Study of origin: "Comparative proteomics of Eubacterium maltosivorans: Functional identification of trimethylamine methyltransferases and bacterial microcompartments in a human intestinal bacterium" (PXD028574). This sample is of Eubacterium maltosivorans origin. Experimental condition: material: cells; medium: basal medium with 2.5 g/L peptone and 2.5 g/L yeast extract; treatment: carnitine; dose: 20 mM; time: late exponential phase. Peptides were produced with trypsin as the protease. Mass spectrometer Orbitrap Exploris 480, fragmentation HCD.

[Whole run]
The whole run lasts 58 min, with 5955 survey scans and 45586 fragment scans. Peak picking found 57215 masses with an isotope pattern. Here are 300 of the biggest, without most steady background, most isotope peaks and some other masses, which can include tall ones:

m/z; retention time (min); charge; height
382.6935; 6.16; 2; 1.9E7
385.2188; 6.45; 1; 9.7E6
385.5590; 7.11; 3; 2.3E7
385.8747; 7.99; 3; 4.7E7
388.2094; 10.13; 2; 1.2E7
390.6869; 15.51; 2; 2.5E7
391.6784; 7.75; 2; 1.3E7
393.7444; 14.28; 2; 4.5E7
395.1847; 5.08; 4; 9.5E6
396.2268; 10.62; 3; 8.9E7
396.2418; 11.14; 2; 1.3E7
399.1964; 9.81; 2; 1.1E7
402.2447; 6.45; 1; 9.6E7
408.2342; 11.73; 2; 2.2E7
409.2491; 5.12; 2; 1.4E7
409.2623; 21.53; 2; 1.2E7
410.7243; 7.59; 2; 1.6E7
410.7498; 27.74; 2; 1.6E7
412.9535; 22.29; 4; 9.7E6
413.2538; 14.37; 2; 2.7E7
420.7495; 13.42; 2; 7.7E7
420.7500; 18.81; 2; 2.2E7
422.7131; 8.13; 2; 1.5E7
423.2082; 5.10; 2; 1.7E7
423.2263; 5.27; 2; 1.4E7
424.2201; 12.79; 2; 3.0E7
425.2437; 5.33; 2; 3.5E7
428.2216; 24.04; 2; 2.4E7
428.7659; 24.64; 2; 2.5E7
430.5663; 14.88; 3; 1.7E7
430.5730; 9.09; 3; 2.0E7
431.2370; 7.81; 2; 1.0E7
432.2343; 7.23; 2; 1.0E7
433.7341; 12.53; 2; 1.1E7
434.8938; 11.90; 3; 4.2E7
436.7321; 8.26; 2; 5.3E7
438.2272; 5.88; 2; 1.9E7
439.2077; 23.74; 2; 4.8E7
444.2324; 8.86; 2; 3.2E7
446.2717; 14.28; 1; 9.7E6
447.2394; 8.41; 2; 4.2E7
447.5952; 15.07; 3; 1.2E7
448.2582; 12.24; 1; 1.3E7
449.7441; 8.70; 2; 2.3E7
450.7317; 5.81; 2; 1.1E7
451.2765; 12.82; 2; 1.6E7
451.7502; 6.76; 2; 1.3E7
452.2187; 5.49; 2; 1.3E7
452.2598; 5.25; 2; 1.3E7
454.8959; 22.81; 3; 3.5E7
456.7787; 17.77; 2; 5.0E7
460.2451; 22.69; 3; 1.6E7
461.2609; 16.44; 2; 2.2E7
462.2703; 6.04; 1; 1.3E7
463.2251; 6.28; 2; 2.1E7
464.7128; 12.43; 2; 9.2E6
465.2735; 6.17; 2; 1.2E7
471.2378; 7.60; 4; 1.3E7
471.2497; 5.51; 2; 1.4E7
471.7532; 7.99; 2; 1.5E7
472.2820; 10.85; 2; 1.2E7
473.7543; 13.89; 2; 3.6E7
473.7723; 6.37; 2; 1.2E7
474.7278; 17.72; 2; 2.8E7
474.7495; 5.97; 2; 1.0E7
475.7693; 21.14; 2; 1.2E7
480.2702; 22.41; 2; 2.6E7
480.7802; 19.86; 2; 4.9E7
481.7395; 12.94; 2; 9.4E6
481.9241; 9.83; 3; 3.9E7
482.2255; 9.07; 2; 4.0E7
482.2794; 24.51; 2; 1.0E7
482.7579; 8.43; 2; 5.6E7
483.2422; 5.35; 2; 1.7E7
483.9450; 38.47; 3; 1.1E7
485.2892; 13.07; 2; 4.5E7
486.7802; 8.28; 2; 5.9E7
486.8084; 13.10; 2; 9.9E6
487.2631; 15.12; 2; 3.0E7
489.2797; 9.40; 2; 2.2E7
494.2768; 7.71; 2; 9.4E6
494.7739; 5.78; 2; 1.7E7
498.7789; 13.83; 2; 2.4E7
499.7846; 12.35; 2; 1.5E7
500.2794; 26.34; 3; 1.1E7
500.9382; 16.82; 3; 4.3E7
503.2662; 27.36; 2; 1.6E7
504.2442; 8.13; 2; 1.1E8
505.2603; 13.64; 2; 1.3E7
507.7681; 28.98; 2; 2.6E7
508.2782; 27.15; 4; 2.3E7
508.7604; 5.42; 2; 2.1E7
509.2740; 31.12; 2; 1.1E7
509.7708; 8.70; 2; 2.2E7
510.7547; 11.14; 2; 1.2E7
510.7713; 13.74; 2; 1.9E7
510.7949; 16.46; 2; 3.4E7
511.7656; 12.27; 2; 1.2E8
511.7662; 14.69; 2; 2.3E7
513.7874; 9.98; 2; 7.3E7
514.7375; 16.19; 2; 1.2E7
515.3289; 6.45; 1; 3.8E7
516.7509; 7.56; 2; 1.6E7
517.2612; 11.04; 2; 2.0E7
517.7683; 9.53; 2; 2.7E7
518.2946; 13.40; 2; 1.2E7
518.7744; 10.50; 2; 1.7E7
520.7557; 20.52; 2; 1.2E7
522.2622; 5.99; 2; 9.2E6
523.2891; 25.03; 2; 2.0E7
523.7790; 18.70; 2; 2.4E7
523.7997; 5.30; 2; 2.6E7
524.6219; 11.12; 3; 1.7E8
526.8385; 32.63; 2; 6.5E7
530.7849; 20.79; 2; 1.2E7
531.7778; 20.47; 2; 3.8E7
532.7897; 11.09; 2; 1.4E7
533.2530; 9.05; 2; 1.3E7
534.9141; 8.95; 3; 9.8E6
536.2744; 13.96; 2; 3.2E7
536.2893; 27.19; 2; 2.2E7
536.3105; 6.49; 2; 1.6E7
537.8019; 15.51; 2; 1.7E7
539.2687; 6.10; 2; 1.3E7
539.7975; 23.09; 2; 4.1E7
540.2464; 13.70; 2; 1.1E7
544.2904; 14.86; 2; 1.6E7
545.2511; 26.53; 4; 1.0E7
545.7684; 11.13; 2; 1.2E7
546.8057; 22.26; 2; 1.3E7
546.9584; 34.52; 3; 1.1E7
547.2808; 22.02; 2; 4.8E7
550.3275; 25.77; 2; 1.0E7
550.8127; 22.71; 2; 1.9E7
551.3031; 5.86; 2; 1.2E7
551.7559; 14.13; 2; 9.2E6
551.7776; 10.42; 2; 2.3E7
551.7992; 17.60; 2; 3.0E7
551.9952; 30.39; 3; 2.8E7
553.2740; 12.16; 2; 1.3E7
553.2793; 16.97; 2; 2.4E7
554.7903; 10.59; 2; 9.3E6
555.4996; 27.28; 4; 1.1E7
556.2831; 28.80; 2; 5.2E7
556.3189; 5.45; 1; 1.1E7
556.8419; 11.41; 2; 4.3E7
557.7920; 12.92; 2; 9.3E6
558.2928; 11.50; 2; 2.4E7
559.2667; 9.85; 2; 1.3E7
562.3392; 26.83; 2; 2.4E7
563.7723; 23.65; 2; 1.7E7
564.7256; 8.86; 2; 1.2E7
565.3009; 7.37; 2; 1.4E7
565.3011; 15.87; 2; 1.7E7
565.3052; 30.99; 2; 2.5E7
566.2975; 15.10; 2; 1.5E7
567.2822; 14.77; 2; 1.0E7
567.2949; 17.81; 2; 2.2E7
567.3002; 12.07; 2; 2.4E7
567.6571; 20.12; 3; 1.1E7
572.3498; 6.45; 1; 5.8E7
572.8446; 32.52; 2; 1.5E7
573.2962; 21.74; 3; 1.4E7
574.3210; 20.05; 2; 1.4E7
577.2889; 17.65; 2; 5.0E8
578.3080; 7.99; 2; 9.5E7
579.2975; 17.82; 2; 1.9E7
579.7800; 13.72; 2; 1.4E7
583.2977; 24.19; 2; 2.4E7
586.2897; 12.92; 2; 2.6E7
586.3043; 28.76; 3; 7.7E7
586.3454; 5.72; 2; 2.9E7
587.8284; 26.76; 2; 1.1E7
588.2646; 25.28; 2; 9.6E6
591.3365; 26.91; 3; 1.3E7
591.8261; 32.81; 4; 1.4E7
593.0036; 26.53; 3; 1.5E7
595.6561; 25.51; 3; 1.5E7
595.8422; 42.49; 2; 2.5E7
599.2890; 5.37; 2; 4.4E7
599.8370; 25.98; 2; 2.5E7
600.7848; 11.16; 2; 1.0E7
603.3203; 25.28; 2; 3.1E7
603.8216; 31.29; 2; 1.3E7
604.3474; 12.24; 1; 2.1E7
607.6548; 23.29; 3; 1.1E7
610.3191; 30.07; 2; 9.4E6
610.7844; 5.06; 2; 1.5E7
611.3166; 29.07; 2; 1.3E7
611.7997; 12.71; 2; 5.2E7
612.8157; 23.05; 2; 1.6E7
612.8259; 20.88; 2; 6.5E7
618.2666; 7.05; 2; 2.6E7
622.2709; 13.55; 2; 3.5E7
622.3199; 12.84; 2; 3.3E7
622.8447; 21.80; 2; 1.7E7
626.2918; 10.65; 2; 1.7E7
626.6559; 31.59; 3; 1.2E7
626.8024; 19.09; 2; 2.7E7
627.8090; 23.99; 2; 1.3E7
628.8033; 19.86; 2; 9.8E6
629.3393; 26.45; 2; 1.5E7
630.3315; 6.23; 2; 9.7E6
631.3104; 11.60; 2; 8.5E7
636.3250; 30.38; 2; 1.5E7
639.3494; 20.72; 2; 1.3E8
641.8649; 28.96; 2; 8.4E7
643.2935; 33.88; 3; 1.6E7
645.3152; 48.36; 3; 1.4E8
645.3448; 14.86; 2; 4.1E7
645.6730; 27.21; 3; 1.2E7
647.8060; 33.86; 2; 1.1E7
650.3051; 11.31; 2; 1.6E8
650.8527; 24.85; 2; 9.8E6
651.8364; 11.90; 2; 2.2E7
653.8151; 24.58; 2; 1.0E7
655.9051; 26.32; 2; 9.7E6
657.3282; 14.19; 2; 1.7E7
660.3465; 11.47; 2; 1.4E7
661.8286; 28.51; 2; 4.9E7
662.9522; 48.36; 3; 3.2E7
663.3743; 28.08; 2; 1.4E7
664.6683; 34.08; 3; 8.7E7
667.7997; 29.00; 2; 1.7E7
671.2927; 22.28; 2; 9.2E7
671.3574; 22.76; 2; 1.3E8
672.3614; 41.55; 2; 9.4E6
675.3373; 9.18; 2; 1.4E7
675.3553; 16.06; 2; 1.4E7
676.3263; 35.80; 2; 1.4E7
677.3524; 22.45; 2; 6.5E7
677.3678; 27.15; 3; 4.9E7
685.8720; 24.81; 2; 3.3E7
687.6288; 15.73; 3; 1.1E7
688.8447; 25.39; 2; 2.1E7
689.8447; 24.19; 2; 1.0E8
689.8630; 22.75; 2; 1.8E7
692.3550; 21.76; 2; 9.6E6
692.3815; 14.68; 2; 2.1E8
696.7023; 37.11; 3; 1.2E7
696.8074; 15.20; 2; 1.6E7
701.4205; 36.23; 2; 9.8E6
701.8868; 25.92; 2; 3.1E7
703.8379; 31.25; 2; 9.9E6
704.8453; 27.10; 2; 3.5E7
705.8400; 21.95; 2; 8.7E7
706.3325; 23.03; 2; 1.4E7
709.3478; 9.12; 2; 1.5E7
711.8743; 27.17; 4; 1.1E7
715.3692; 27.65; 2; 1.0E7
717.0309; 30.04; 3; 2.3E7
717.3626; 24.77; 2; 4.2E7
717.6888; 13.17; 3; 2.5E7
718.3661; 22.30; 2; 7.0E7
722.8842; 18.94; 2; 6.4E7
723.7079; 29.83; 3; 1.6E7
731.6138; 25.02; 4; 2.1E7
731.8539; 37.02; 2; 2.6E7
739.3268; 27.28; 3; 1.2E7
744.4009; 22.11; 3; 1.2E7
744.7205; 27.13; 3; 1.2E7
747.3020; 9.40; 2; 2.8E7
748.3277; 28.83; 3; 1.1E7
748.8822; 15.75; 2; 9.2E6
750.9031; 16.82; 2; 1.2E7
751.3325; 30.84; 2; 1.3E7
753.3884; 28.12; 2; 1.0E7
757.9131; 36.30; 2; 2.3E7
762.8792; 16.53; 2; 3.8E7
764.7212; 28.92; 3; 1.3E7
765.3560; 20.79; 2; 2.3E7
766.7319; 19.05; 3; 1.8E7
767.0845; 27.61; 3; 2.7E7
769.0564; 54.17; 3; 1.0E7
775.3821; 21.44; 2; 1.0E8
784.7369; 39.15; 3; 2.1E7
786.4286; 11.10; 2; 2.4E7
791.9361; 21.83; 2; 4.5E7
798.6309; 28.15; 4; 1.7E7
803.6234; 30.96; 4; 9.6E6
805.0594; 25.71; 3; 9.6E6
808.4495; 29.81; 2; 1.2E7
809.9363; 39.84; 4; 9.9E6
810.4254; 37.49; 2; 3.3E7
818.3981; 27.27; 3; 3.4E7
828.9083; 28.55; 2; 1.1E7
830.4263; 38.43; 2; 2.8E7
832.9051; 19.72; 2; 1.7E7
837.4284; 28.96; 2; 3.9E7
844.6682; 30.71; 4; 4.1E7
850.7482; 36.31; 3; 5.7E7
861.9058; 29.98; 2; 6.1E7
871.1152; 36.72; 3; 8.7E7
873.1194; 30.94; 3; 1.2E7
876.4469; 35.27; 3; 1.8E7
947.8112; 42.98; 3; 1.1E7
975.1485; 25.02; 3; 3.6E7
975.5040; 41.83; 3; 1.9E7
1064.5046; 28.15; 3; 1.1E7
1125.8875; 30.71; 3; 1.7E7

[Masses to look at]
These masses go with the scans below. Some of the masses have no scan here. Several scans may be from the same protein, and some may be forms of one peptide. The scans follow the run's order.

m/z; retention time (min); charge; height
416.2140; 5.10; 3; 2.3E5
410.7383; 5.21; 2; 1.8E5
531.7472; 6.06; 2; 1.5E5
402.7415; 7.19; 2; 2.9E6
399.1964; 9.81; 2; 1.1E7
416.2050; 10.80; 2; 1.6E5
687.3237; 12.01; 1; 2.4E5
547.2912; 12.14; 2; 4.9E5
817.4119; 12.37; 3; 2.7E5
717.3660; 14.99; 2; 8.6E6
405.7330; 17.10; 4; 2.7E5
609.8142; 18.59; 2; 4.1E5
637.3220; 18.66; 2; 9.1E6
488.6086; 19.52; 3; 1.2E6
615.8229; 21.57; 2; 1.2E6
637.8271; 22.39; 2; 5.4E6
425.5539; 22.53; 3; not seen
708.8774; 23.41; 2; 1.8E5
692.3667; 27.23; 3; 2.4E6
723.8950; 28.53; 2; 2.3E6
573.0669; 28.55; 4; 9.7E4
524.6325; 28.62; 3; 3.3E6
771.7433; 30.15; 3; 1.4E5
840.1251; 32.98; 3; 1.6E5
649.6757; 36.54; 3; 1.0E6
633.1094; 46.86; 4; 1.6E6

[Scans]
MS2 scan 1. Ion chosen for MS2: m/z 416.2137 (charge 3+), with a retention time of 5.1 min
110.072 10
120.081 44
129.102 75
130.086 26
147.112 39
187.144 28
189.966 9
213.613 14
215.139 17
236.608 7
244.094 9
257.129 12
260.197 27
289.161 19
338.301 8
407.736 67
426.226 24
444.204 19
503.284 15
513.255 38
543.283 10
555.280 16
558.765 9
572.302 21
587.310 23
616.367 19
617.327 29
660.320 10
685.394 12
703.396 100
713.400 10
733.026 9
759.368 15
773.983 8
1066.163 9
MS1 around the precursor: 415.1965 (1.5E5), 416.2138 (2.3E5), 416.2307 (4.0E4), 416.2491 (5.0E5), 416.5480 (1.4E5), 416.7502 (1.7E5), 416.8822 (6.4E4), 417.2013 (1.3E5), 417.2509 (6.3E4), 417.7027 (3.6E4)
Ranked matches:
  IRDTTFSHNR, 75%
Ions assigned:
110.072 10 imm(H)
120.081 44 imm(F)
129.102 75 unassigned
130.086 26 unassigned
147.112 39 unassigned
187.144 28 unassigned
189.966 9 unassigned
213.613 14 y3^2
215.139 17 unassigned
236.608 7 unassigned
244.094 9 unassigned
257.129 12 y4^2
260.197 27 unassigned
289.161 19 y2
338.301 8 unassigned
407.736 67 unassigned
426.226 24 y3
444.204 19 unassigned
503.284 15 unassigned
513.255 38 y4
543.283 10 unassigned
555.280 16 unassigned
558.765 9 y9-17^2
572.302 21 unassigned
587.310 23 b5
616.367 19 unassigned
617.327 29 unassigned
660.320 10 y5
685.394 12 unassigned
703.396 100 unassigned
713.400 10 unassigned
733.026 9 unassigned
759.368 15 unassigned
773.983 8 unassigned
1066.163 9 unassigned

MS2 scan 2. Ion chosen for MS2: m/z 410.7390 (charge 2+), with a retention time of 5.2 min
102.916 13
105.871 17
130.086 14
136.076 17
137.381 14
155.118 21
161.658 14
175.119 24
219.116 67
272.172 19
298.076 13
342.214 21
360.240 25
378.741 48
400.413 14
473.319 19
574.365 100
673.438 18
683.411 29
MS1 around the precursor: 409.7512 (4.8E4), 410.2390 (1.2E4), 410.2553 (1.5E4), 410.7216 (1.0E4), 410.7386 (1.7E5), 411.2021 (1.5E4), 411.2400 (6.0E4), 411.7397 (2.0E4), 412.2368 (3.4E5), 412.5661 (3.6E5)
Ranked matches:
  M(+15.99)VTLGKR, 99%
Ions assigned:
102.916 13 unassigned
105.871 17 unassigned
130.086 14 unassigned
136.076 17 unassigned
137.381 14 unassigned
155.118 21 unassigned
161.658 14 unassigned
175.119 24 y1
219.116 67 a2
272.172 19 unassigned
298.076 13 unassigned
342.214 21 unassigned
360.240 25 y3
378.741 48 parent-64^2
400.413 14 unassigned
473.319 19 y4
574.365 100 y5
673.438 18 y6
683.411 29 unassigned

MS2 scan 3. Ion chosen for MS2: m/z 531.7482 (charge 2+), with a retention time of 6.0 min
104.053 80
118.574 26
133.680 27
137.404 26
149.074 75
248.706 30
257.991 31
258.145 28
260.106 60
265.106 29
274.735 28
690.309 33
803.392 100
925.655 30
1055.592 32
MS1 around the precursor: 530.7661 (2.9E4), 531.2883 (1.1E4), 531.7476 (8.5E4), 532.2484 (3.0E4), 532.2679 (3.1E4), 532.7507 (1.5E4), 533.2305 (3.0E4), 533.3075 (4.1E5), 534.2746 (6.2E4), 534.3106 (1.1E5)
Ranked matches:
  MQIQNGDEK, 90%
Ions assigned:
104.053 80 imm(M)
118.574 26 unassigned
133.680 27 unassigned
137.404 26 unassigned
149.074 75 unassigned
248.706 30 unassigned
257.991 31 unassigned
258.145 28 y2-18
260.106 60 b2
265.106 29 unassigned
274.735 28 unassigned
690.309 33 y6
803.392 100 y7
925.655 30 unassigned
1055.592 32 unassigned

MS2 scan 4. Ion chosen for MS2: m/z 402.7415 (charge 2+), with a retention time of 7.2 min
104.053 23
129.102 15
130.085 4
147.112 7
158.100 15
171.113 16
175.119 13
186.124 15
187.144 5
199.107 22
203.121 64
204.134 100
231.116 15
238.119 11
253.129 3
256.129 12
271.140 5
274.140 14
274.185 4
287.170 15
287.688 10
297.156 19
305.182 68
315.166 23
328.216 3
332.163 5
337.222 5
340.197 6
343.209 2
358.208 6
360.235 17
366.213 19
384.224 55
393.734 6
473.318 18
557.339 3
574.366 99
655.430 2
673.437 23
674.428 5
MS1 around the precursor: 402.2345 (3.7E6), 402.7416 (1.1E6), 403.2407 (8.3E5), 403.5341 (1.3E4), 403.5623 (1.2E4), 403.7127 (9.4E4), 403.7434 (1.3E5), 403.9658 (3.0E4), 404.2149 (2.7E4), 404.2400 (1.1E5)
Compared with scan 2, the neutral mass is about 16.00 Da lighter. Shared peaks include scan 2's y1, y3, y4, y5 and y6.
Ranked matches:
  MVTLGKR, 95%
Ions assigned:
104.053 23 imm(M)
129.102 15 unassigned
130.085 4 unassigned
147.112 7 unassigned
158.100 15 unassigned
171.113 16 unassigned
175.119 13 y1
186.124 15 unassigned
187.144 5 unassigned
199.107 22 unassigned
203.121 64 a2
204.134 100 unassigned
231.116 15 b2
238.119 11 unassigned
253.129 3 unassigned
256.129 12 unassigned
271.140 5 unassigned
274.140 14 unassigned
274.185 4 unassigned
287.170 15 unassigned
287.688 10 y5^2
297.156 19 unassigned
305.182 68 unassigned
315.166 23 unassigned
328.216 3 y6-18^2
332.163 5 b3
337.222 5 y6^2
340.197 6 unassigned
343.209 2 y3-17
358.208 6 unassigned
360.235 17 y3
366.213 19 unassigned
384.224 55 unassigned
393.734 6 parent-18^2
473.318 18 y4
557.339 3 y5-17
574.366 99 y5
655.430 2 y6-18
673.437 23 y6
674.428 5 unassigned

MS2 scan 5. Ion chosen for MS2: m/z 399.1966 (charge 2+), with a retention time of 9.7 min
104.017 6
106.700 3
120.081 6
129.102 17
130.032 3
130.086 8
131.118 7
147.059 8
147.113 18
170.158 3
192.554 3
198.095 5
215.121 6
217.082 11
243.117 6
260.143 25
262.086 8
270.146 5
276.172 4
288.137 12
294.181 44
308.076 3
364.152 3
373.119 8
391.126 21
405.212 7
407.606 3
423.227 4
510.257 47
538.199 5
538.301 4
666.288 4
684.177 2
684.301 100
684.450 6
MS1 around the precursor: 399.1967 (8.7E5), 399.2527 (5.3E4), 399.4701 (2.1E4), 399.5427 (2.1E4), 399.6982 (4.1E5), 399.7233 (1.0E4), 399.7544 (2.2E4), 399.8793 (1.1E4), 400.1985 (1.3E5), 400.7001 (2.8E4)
Ranked matches: unidentified

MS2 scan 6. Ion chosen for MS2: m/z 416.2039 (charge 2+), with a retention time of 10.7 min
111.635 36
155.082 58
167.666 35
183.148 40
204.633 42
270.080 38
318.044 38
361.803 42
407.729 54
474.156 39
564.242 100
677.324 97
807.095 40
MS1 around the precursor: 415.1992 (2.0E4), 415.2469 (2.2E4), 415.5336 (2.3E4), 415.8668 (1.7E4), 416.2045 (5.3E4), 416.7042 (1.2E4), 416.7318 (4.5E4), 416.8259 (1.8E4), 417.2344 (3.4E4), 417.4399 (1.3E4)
Ranked matches:
  GPIEEMR, 90%
Ions assigned:
111.635 36 unassigned
155.082 58 b2
167.666 35 unassigned
183.148 40 unassigned
204.633 42 unassigned
270.080 38 unassigned
318.044 38 unassigned
361.803 42 unassigned
407.729 54 unassigned
474.156 39 unassigned
564.242 100 y4
677.324 97 y5
807.095 40 unassigned

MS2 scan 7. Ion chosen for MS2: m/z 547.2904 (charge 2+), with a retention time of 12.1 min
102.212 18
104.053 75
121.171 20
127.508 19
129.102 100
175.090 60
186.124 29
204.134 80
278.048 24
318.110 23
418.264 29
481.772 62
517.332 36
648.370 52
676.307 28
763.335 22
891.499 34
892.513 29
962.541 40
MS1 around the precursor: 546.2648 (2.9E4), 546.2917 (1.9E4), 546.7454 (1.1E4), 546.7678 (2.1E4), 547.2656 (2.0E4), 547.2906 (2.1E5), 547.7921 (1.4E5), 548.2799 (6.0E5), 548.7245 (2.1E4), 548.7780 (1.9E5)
Ranked matches:
  MADKMVTLGK, 99%
Ions assigned:
102.212 18 unassigned
104.053 75 imm(M)
121.171 20 unassigned
127.508 19 unassigned
129.102 100 y1-18
175.090 60 a2
186.124 29 y2-18
204.134 80 y2
278.048 24 unassigned
318.110 23 b3
418.264 29 y4
481.772 62 y9^2
517.332 36 y5
648.370 52 y6
676.307 28 b6
763.335 22 unassigned
891.499 34 y8
892.513 29 unassigned
962.541 40 y9

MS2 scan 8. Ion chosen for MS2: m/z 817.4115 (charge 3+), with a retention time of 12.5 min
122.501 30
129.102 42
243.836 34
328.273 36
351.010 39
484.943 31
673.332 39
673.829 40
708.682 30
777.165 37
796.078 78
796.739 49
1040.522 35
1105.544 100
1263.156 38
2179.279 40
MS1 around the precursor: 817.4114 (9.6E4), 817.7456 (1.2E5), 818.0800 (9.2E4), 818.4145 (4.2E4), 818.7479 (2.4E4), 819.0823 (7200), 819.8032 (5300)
Ranked matches:
  KIEQENM(+15.99)KAEKPEFNVGDTVK, 60%
Ions assigned:
122.501 30 unassigned
129.102 42 y1-18
243.836 34 unassigned
328.273 36 unassigned
351.010 39 unassigned
484.943 31 unassigned
673.332 39 b11^2
673.829 40 b11^2 iso1
708.682 30 unassigned
777.165 37 unassigned
796.078 78 parent-64^3
796.739 49 unassigned
1040.522 35 y18^2
1105.544 100 y10
1263.156 38 unassigned
2179.279 40 unassigned

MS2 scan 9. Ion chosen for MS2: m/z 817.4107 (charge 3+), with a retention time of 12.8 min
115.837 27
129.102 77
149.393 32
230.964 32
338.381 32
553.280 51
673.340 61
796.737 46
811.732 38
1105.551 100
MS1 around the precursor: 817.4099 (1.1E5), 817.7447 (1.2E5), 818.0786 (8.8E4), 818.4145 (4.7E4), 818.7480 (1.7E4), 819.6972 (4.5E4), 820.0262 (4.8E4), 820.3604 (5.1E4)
Ranked matches:
  KIEQENM(+15.99)KAEKPEFNVGDTVK, 60%
Ions assigned:
115.837 27 unassigned
129.102 77 y1-18
149.393 32 unassigned
230.964 32 unassigned
338.381 32 unassigned
553.280 51 y10^2
673.340 61 b11^2
796.737 46 unassigned
811.732 38 parent-17^3
1105.551 100 y10

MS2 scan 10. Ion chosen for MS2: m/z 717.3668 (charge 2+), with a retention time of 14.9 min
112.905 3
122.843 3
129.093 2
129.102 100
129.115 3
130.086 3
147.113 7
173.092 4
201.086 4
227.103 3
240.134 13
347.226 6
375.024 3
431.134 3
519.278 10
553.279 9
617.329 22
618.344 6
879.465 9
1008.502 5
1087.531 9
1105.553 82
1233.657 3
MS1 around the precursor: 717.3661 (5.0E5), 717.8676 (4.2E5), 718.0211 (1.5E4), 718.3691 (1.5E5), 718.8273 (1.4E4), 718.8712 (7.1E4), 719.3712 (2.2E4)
Ranked matches:
  AEKPEFNVGDTVK, 99%
Ions assigned:
112.905 3 unassigned
122.843 3 unassigned
129.093 2 unassigned
129.102 100 y1-18
129.115 3 unassigned
130.086 3 y1-17
147.113 7 y1
173.092 4 a2
201.086 4 b2
227.103 3 int(PE)
240.134 13 unassigned
347.226 6 y3
375.024 3 unassigned
431.134 3 unassigned
519.278 10 y5
553.279 9 y10^2
617.329 22 y11^2
618.344 6 y6
879.465 9 y8
1008.502 5 y9
1087.531 9 y10-18
1105.553 82 y10
1233.657 3 y11

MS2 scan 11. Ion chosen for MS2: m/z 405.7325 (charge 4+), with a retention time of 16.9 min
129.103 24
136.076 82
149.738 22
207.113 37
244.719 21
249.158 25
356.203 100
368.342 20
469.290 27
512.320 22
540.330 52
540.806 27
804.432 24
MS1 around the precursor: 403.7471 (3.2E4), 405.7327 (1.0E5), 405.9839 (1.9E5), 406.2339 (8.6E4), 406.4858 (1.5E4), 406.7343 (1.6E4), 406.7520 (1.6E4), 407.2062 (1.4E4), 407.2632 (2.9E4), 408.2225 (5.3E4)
Ranked matches:
  RQALAYITKDDVVK, 90%
Ions assigned:
129.103 24 y1-18
136.076 82 imm(Y)
149.738 22 unassigned
207.113 37 unassigned
244.719 21 unassigned
249.158 25 unassigned
356.203 100 b3
368.342 20 unassigned
469.290 27 b4
512.320 22 unassigned
540.330 52 b5
540.806 27 y9^2
804.432 24 y7

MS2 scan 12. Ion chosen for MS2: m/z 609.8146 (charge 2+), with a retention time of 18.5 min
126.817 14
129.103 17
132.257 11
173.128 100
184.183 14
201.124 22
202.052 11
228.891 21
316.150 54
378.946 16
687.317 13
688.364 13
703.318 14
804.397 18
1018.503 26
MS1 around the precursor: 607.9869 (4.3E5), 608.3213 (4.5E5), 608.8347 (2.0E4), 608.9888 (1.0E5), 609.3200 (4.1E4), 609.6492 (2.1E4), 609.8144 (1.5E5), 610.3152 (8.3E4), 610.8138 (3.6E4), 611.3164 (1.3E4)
Ranked matches:
  SIDVIDNSKEV, 90%
Ions assigned:
126.817 14 unassigned
129.103 17 unassigned
132.257 11 unassigned
173.128 100 a2
184.183 14 unassigned
201.124 22 b2
202.052 11 unassigned
228.891 21 unassigned
316.150 54 b3
378.946 16 unassigned
687.317 13 unassigned
688.364 13 unassigned
703.318 14 unassigned
804.397 18 y7
1018.503 26 y9

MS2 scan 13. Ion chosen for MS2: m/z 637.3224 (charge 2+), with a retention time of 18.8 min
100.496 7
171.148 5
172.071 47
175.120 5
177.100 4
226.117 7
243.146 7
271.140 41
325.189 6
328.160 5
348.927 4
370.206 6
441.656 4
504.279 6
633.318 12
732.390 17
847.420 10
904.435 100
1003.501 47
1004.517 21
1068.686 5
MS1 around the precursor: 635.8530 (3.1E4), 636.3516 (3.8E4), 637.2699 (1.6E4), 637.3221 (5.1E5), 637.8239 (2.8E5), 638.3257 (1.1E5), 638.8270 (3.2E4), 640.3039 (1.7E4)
Ranked matches:
  GNVVGDVELSER, 99%
Ions assigned:
100.496 7 unassigned
171.148 5 unassigned
172.071 47 b2
175.120 5 y1
177.100 4 unassigned
226.117 7 unassigned
243.146 7 a3
271.140 41 b3
325.189 6 unassigned
328.160 5 unassigned
348.927 4 unassigned
370.206 6 b4
441.656 4 unassigned
504.279 6 y4
633.318 12 y5
732.390 17 y6
847.420 10 y7
904.435 100 y8
1003.501 47 y9
1004.517 21 unassigned
1068.686 5 unassigned

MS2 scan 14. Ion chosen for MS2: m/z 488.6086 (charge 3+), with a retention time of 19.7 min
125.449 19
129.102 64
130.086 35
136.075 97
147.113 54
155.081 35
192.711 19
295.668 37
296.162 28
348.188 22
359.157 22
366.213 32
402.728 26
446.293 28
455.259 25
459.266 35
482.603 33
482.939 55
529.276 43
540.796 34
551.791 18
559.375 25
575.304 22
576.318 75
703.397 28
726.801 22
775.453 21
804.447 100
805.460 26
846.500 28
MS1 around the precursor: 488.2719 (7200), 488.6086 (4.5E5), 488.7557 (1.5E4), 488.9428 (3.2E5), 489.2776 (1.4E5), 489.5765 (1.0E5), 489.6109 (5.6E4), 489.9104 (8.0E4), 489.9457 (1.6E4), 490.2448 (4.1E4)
Ranked matches:
  QALAYITKDDVVK, 99%
Ions assigned:
125.449 19 unassigned
129.102 64 y1-18
130.086 35 y1-17
136.075 97 imm(Y)
147.113 54 y1
155.081 35 unassigned
192.711 19 unassigned
295.668 37 unassigned
296.162 28 b3-17
348.188 22 unassigned
359.157 22 int(KDD)
366.213 32 b4-18
402.728 26 y7^2
446.293 28 unassigned
455.259 25 unassigned
459.266 35 y8^2
482.603 33 parent-18^3
482.939 55 parent-17^3
529.276 43 b5-18
540.796 34 y9^2
551.791 18 unassigned
559.375 25 unassigned
575.304 22 y5
576.318 75 y10^2
703.397 28 y6
726.801 22 unassigned
775.453 21 unassigned
804.447 100 y7
805.460 26 unassigned
846.500 28 unassigned

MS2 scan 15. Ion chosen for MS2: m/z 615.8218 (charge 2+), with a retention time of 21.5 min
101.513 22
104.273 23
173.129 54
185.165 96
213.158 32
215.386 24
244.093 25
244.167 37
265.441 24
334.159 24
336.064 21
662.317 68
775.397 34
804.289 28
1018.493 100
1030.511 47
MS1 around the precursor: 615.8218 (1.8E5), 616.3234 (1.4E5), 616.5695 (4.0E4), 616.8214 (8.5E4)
Ranked matches:
  VLDQLTMDAPK, 90%
Ions assigned:
101.513 22 unassigned
104.273 23 unassigned
173.129 54 unassigned
185.165 96 a2
213.158 32 b2
215.386 24 unassigned
244.093 25 int(DQ)
244.167 37 y2
265.441 24 unassigned
334.159 24 unassigned
336.064 21 unassigned
662.317 68 y6
775.397 34 y7
804.289 28 unassigned
1018.493 100 y9
1030.511 47 unassigned

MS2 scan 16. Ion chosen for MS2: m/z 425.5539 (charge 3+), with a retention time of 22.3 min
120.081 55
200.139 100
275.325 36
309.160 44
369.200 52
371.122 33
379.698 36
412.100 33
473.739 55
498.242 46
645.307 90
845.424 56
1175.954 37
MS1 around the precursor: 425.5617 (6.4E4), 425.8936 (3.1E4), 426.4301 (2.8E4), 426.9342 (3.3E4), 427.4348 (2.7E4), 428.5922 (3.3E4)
Ranked matches:
  NLTTSLFEHGR, 99%
Ions assigned:
120.081 55 imm(F)
200.139 100 a2
275.325 36 unassigned
309.160 44 unassigned
369.200 52 y3
371.122 33 unassigned
379.698 36 y6^2
412.100 33 unassigned
473.739 55 y8^2
498.242 46 y4
645.307 90 y5
845.424 56 y7
1175.954 37 unassigned

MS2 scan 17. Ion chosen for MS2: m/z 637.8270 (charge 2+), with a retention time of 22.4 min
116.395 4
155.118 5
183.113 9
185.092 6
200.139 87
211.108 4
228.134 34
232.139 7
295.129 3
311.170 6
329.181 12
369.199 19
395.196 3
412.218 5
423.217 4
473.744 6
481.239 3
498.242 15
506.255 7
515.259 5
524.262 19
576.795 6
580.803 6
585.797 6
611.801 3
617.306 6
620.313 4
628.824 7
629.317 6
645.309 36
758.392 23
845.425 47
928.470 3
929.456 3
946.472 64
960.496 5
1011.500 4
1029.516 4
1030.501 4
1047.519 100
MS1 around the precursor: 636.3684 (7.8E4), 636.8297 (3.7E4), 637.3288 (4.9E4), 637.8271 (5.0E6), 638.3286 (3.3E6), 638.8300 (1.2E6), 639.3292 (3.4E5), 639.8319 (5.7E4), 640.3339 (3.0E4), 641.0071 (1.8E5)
Same neutral mass as scan 16, in a different charge state and at about the same time. Shared peaks include scan 16's y3, y4, y5, y7 and y8^2.
Ranked matches:
  NLTTSLFEHGR, 99%
Ions assigned:
116.395 4 unassigned
155.118 5 unassigned
183.113 9 unassigned
185.092 6 unassigned
200.139 87 a2
211.108 4 b2-17
228.134 34 b2
232.139 7 y2
295.129 3 unassigned
311.170 6 b3-18
329.181 12 b3
369.199 19 y3
395.196 3 unassigned
412.218 5 b4-18
423.217 4 y7^2
473.744 6 y8^2
481.239 3 unassigned
498.242 15 y4
506.255 7 unassigned
515.259 5 y9-18^2
524.262 19 y9^2
576.795 6 unassigned
580.803 6 y10^2
585.797 6 unassigned
611.801 3 unassigned
617.306 6 unassigned
620.313 4 unassigned
628.824 7 parent-18^2
629.317 6 parent-17^2
645.309 36 y5
758.392 23 y6
845.425 47 y7
928.470 3 y8-18
929.456 3 unassigned
946.472 64 y8
960.496 5 unassigned
1011.500 4 unassigned
1029.516 4 y9-18
1030.501 4 y9-17
1047.519 100 y9

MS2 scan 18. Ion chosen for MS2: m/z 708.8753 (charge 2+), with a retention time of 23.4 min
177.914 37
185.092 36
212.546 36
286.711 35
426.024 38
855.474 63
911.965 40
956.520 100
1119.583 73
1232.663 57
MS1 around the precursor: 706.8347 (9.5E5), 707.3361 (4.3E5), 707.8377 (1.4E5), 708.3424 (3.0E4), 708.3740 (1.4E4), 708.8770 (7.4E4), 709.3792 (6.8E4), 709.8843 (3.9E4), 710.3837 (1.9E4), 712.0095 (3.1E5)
Ranked matches:
  SPLYTGDVVGVGPR, 90%
Ions assigned:
177.914 37 unassigned
185.092 36 b2
212.546 36 unassigned
286.711 35 unassigned
426.024 38 unassigned
855.474 63 y9
911.965 40 unassigned
956.520 100 y10
1119.583 73 y11
1232.663 57 y12

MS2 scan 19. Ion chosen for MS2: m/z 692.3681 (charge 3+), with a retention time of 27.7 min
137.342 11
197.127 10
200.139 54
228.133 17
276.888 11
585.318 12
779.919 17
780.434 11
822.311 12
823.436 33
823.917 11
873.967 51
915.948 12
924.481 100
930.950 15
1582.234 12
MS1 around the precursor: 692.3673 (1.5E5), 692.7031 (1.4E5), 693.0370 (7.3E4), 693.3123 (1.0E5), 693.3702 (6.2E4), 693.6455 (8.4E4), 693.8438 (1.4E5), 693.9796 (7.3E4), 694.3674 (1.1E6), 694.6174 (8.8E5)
Relative to scan 17, this peptide measures about 800.44 Da heavier. The peaks in common include that scan's b2. Shifted by that mass, divided by the ion's charge: scan 17's y7^2 to 823.436 (y14^2 here), y8^2 to 873.967 (y15^2 here), y9^2 to 924.481 (y16^2 here).
Ranked matches:
  NLTTSLFEHGRIETTVTR, 90%
Ions assigned:
137.342 11 unassigned
197.127 10 unassigned
200.139 54 a2
228.133 17 b2
276.888 11 unassigned
585.318 12 y10^2
779.919 17 y13^2
780.434 11 unassigned
822.311 12 unassigned
823.436 33 y14^2
823.917 11 unassigned
873.967 51 y15^2
915.948 12 unassigned
924.481 100 y16^2
930.950 15 unassigned
1582.234 12 unassigned

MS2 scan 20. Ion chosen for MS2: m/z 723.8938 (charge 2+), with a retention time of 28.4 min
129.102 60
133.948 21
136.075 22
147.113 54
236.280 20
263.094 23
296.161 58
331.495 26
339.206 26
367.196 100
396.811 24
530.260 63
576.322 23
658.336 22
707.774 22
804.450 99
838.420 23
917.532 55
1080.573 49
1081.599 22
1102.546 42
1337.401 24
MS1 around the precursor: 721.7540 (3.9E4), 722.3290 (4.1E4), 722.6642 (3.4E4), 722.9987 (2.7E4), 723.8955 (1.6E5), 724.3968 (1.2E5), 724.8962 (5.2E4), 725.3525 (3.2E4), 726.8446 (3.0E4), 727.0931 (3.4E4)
Against scan 14, this peptide measures about 17.03 Da lighter. Recurring here: that scan's y1, y7 and y10^2.
Ranked matches:
  (-17.03)-QALAYITKDDVVK, 99%
Ions assigned:
129.102 60 y1-18
133.948 21 unassigned
136.075 22 imm(Y)
147.113 54 y1
236.280 20 unassigned
263.094 23 unassigned
296.161 58 b3
331.495 26 unassigned
339.206 26 unassigned
367.196 100 b4
396.811 24 unassigned
530.260 63 b5
576.322 23 y10^2
658.336 22 unassigned
707.774 22 unassigned
804.450 99 y7
838.420 23 unassigned
917.532 55 y8
1080.573 49 unassigned
1081.599 22 unassigned
1102.546 42 b10
1337.401 24 unassigned

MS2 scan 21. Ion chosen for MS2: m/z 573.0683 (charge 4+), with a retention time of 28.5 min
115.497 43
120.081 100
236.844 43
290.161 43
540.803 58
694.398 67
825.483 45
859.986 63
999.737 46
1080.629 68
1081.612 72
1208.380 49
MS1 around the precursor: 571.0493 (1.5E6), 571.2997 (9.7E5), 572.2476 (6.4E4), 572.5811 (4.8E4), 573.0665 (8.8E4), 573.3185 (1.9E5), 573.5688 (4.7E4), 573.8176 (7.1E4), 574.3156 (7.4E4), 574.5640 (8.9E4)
Ranked matches:
  QASQGVAFIAVHPGTTLSVIHR, 60%
Ions assigned:
115.497 43 unassigned
120.081 100 imm(F)
236.844 43 unassigned
290.161 43 unassigned
540.803 58 y10^2
694.398 67 y13^2
825.483 45 y7
859.986 63 y16^2
999.737 46 unassigned
1080.629 68 y10
1081.612 72 unassigned
1208.380 49 unassigned

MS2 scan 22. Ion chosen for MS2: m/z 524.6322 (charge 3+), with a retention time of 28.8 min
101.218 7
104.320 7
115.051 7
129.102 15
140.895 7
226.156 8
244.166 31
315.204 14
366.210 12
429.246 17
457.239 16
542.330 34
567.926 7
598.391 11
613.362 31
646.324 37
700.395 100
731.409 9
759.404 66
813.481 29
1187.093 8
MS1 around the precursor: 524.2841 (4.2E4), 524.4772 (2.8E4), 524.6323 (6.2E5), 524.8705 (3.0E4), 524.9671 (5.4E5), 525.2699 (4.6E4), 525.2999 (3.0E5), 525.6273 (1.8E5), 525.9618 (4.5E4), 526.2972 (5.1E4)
Ranked matches:
  TKEMVGILSAINAPK, 99%
Ions assigned:
101.218 7 unassigned
104.320 7 unassigned
115.051 7 unassigned
129.102 15 y1-18
140.895 7 unassigned
226.156 8 y2-18
244.166 31 y2
315.204 14 y3
366.210 12 unassigned
429.246 17 y4
457.239 16 unassigned
542.330 34 y5
567.926 7 unassigned
598.391 11 unassigned
613.362 31 y6
646.324 37 b6
700.395 100 y7
731.409 9 a7
759.404 66 b7
813.481 29 y8
1187.093 8 unassigned

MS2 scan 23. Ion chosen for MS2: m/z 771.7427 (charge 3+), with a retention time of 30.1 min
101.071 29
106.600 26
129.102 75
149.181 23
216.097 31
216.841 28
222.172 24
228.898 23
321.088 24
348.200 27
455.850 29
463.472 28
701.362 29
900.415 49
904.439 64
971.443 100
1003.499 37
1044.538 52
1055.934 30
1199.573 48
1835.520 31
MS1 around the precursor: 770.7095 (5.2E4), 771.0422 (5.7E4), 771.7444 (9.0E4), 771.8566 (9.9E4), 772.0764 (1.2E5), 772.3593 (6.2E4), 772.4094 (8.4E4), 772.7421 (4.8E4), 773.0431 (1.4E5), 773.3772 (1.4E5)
Ranked matches:
  PKMDILDVKGNVVGDVELSER, 60%
Ions assigned:
101.071 29 unassigned
106.600 26 unassigned
129.102 75 unassigned
149.181 23 unassigned
216.097 31 unassigned
216.841 28 unassigned
222.172 24 unassigned
228.898 23 unassigned
321.088 24 unassigned
348.200 27 unassigned
455.850 29 unassigned
463.472 28 unassigned
701.362 29 y13^2
900.415 49 unassigned
904.439 64 y8
971.443 100 unassigned
1003.499 37 y9
1044.538 52 y19^2
1055.934 30 unassigned
1199.573 48 y11-17
1835.520 31 unassigned

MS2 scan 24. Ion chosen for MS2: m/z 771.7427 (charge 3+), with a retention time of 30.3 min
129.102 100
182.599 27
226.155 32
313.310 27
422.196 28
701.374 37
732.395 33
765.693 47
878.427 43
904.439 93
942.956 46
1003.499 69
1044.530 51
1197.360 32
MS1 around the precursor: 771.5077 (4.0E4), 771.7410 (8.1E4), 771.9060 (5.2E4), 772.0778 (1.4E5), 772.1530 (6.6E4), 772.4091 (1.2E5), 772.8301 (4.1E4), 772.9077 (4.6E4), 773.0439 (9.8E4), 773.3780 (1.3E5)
Compared with scan 13, the neutral mass is about 1039.58 Da heavier. Shared peaks include scan 13's y6, y8 and y9.
Ranked matches:
  PKMDILDVKGNVVGDVELSER, 90%
Ions assigned:
129.102 100 unassigned
182.599 27 unassigned
226.155 32 b2
313.310 27 unassigned
422.196 28 unassigned
701.374 37 y13^2
732.395 33 y6
765.693 47 unassigned
878.427 43 unassigned
904.439 93 y8
942.956 46 unassigned
1003.499 69 y9
1044.530 51 y19^2
1197.360 32 unassigned

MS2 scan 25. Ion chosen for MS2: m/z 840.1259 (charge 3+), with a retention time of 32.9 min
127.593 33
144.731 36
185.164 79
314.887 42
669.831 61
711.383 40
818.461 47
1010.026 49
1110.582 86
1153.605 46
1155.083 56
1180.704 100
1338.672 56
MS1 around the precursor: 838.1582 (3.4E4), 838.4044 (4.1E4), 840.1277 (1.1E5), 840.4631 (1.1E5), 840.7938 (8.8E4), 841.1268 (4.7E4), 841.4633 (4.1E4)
Ranked matches:
  VLSTVGRPVGTLPMYETLSVAEAK, 60%
Ions assigned:
127.593 33 unassigned
144.731 36 unassigned
185.164 79 a2
314.887 42 unassigned
669.831 61 y12^2
711.383 40 unassigned
818.461 47 y8
1010.026 49 y19^2
1110.582 86 y10
1153.605 46 y22^2
1155.083 56 unassigned
1180.704 100 b12
1338.672 56 y12

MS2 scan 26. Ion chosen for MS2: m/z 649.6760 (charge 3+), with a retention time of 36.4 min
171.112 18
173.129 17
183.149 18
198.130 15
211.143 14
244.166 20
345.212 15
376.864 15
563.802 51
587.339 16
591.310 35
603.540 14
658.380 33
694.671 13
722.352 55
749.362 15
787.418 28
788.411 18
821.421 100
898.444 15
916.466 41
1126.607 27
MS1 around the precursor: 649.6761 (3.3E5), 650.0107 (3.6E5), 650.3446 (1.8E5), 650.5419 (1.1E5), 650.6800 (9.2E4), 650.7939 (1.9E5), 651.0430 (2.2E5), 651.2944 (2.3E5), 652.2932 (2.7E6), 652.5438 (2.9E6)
Ranked matches:
  KGEYIMVPLEEALETPK, 99%
Ions assigned:
171.112 18 unassigned
173.129 17 unassigned
183.149 18 int(PL-28)
198.130 15 unassigned
211.143 14 int(PL)
244.166 20 y2
345.212 15 y3
376.864 15 unassigned
563.802 51 y10^2
587.339 16 y5
591.310 35 b5
603.540 14 unassigned
658.380 33 y6
694.671 13 unassigned
722.352 55 b6
749.362 15 unassigned
787.418 28 y7
788.411 18 unassigned
821.421 100 b7
898.444 15 y8-18
916.466 41 y8
1126.607 27 y10

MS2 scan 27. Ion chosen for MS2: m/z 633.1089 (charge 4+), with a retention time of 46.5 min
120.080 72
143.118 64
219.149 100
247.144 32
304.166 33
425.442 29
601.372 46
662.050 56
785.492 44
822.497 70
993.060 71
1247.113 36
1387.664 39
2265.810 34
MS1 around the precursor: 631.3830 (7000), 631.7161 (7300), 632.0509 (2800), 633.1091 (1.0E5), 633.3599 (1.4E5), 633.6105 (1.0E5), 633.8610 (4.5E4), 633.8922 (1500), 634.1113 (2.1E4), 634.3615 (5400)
Ranked matches:
  VFGIEPNEPVVHEVVVALLANKR, 90%
Ions assigned:
120.080 72 imm(F)
143.118 64 unassigned
219.149 100 a2
247.144 32 b2
304.166 33 b3
425.442 29 unassigned
601.372 46 y5
662.050 56 y18^3
785.492 44 y7
822.497 70 y15^2
993.060 71 unassigned
1247.113 36 unassigned
1387.664 39 unassigned
2265.810 34 unassigned

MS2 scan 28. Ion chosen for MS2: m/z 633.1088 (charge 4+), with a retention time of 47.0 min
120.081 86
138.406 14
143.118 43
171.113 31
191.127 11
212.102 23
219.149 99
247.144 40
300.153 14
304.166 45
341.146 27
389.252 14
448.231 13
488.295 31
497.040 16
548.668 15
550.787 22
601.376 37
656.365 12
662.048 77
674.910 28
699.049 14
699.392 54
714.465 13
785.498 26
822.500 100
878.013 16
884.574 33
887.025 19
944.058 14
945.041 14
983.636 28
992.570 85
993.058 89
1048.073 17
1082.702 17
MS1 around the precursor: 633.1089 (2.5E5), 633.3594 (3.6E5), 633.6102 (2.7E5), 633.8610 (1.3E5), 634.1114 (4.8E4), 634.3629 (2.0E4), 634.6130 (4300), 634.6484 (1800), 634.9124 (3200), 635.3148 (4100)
The same precursor as scan 27. Recurring here: scan 27's b2, b3, y5, y7, y15^2 and y18^3.
Ranked matches:
  VFGIEPNEPVVHEVVVALLANKR, 99%
Ions assigned:
120.081 86 imm(F)
138.406 14 unassigned
143.118 43 int(GI-28)
171.113 31 int(GI)
191.127 11 unassigned
212.102 23 int(PN)
219.149 99 a2
247.144 40 b2
300.153 14 int(GIE)
304.166 45 b3
341.146 27 int(EPN)
389.252 14 unassigned
448.231 13 unassigned
488.295 31 y4
497.040 16 unassigned
548.668 15 y15^3
550.787 22 unassigned
601.376 37 y5
656.365 12 unassigned
662.048 77 y18^3
674.910 28 y12^2
699.049 14 unassigned
699.392 54 unassigned
714.465 13 y6
785.498 26 y7
822.500 100 y15^2
878.013 16 y16-18^2
884.574 33 y8
887.025 19 y16^2
944.058 14 y17^2
945.041 14 unassigned
983.636 28 y9
992.570 85 y18^2
993.058 89 unassigned
1048.073 17 b20-18^2
1082.702 17 y10

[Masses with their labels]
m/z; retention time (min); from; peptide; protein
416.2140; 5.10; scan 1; IRDTTFSHNR (uncertain); pfkA, if the peptide is right
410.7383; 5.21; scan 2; M(+15.99)VTLGKR; rplQ
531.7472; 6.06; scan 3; MQIQNGDEK; mnmG
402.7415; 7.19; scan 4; MVTLGKR; rplQ
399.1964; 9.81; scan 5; unassigned; -
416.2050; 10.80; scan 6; GPIEEMR; Phosphomethylpyrimidine synthase (A0A4P9CAQ1)
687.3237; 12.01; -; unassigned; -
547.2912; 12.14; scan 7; MADKMVTLGK; rplQ
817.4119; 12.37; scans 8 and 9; KIEQENM(+15.99)KAEKPEFNVGDTVK (uncertain); rplS, if the peptide is right
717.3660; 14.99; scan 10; AEKPEFNVGDTVK; rplS
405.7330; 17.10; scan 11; RQALAYITKDDVVK; rplQ
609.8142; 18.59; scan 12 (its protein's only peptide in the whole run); SIDVIDNSKEV; V-type ATP synthase subunit I (A0A4P9C726) (rests on one peptide)
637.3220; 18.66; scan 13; GNVVGDVELSER; rplD
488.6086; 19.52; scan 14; QALAYITKDDVVK; rplQ
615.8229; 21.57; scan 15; VLDQLTMDAPK; rplD
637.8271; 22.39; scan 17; NLTTSLFEHGR; rplQ
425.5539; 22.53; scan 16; NLTTSLFEHGR; rplQ
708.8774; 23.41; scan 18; SPLYTGDVVGVGPR; mnmG
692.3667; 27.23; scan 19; NLTTSLFEHGRIETTVTR; rplQ
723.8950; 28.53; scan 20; (-17.03)-QALAYITKDDVVK; rplQ
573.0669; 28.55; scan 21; QASQGVAFIAVHPGTTLSVIHR (uncertain); Phosphomethylpyrimidine synthase (A0A4P9CAQ1), if the peptide is right
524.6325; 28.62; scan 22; TKEMVGILSAINAPK; rplD
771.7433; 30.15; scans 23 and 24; PKMDILDVKGNVVGDVELSER; rplD
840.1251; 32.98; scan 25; VLSTVGRPVGTLPMYETLSVAEAK (uncertain); Phosphomethylpyrimidine synthase (A0A4P9CAQ1), if the peptide is right
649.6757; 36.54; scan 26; KGEYIMVPLEEALETPK; pfkA
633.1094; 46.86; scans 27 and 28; VFGIEPNEPVVHEVVVALLANKR; rplD

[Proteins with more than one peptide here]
- Scans 2, 4, 7, 11, 14, 16, 17, 19 and 20: 6 peptides of Large ribosomal subunit protein bL17 (rplQ, A0A4P9C891). These scans cover residues 20-37, 44-54 and 61-74 of its 113 residues.
- Scans 3 and 18: 2 peptides of tRNA uridine 5-carboxymethylaminomethyl modification enzyme MnmG (mnmG, A0A4P9CBN3). These scans cover residues 216-224 and 262-275 of its 633 residues.
- Scans 13, 15, 22, 24, 27 and 28: 5 peptides of Large ribosomal subunit protein uL4 (rplD, A0A4P9C855). These scans cover residues 2-45 and 125-150 of its 206 residues. Scan 23 may belong here too.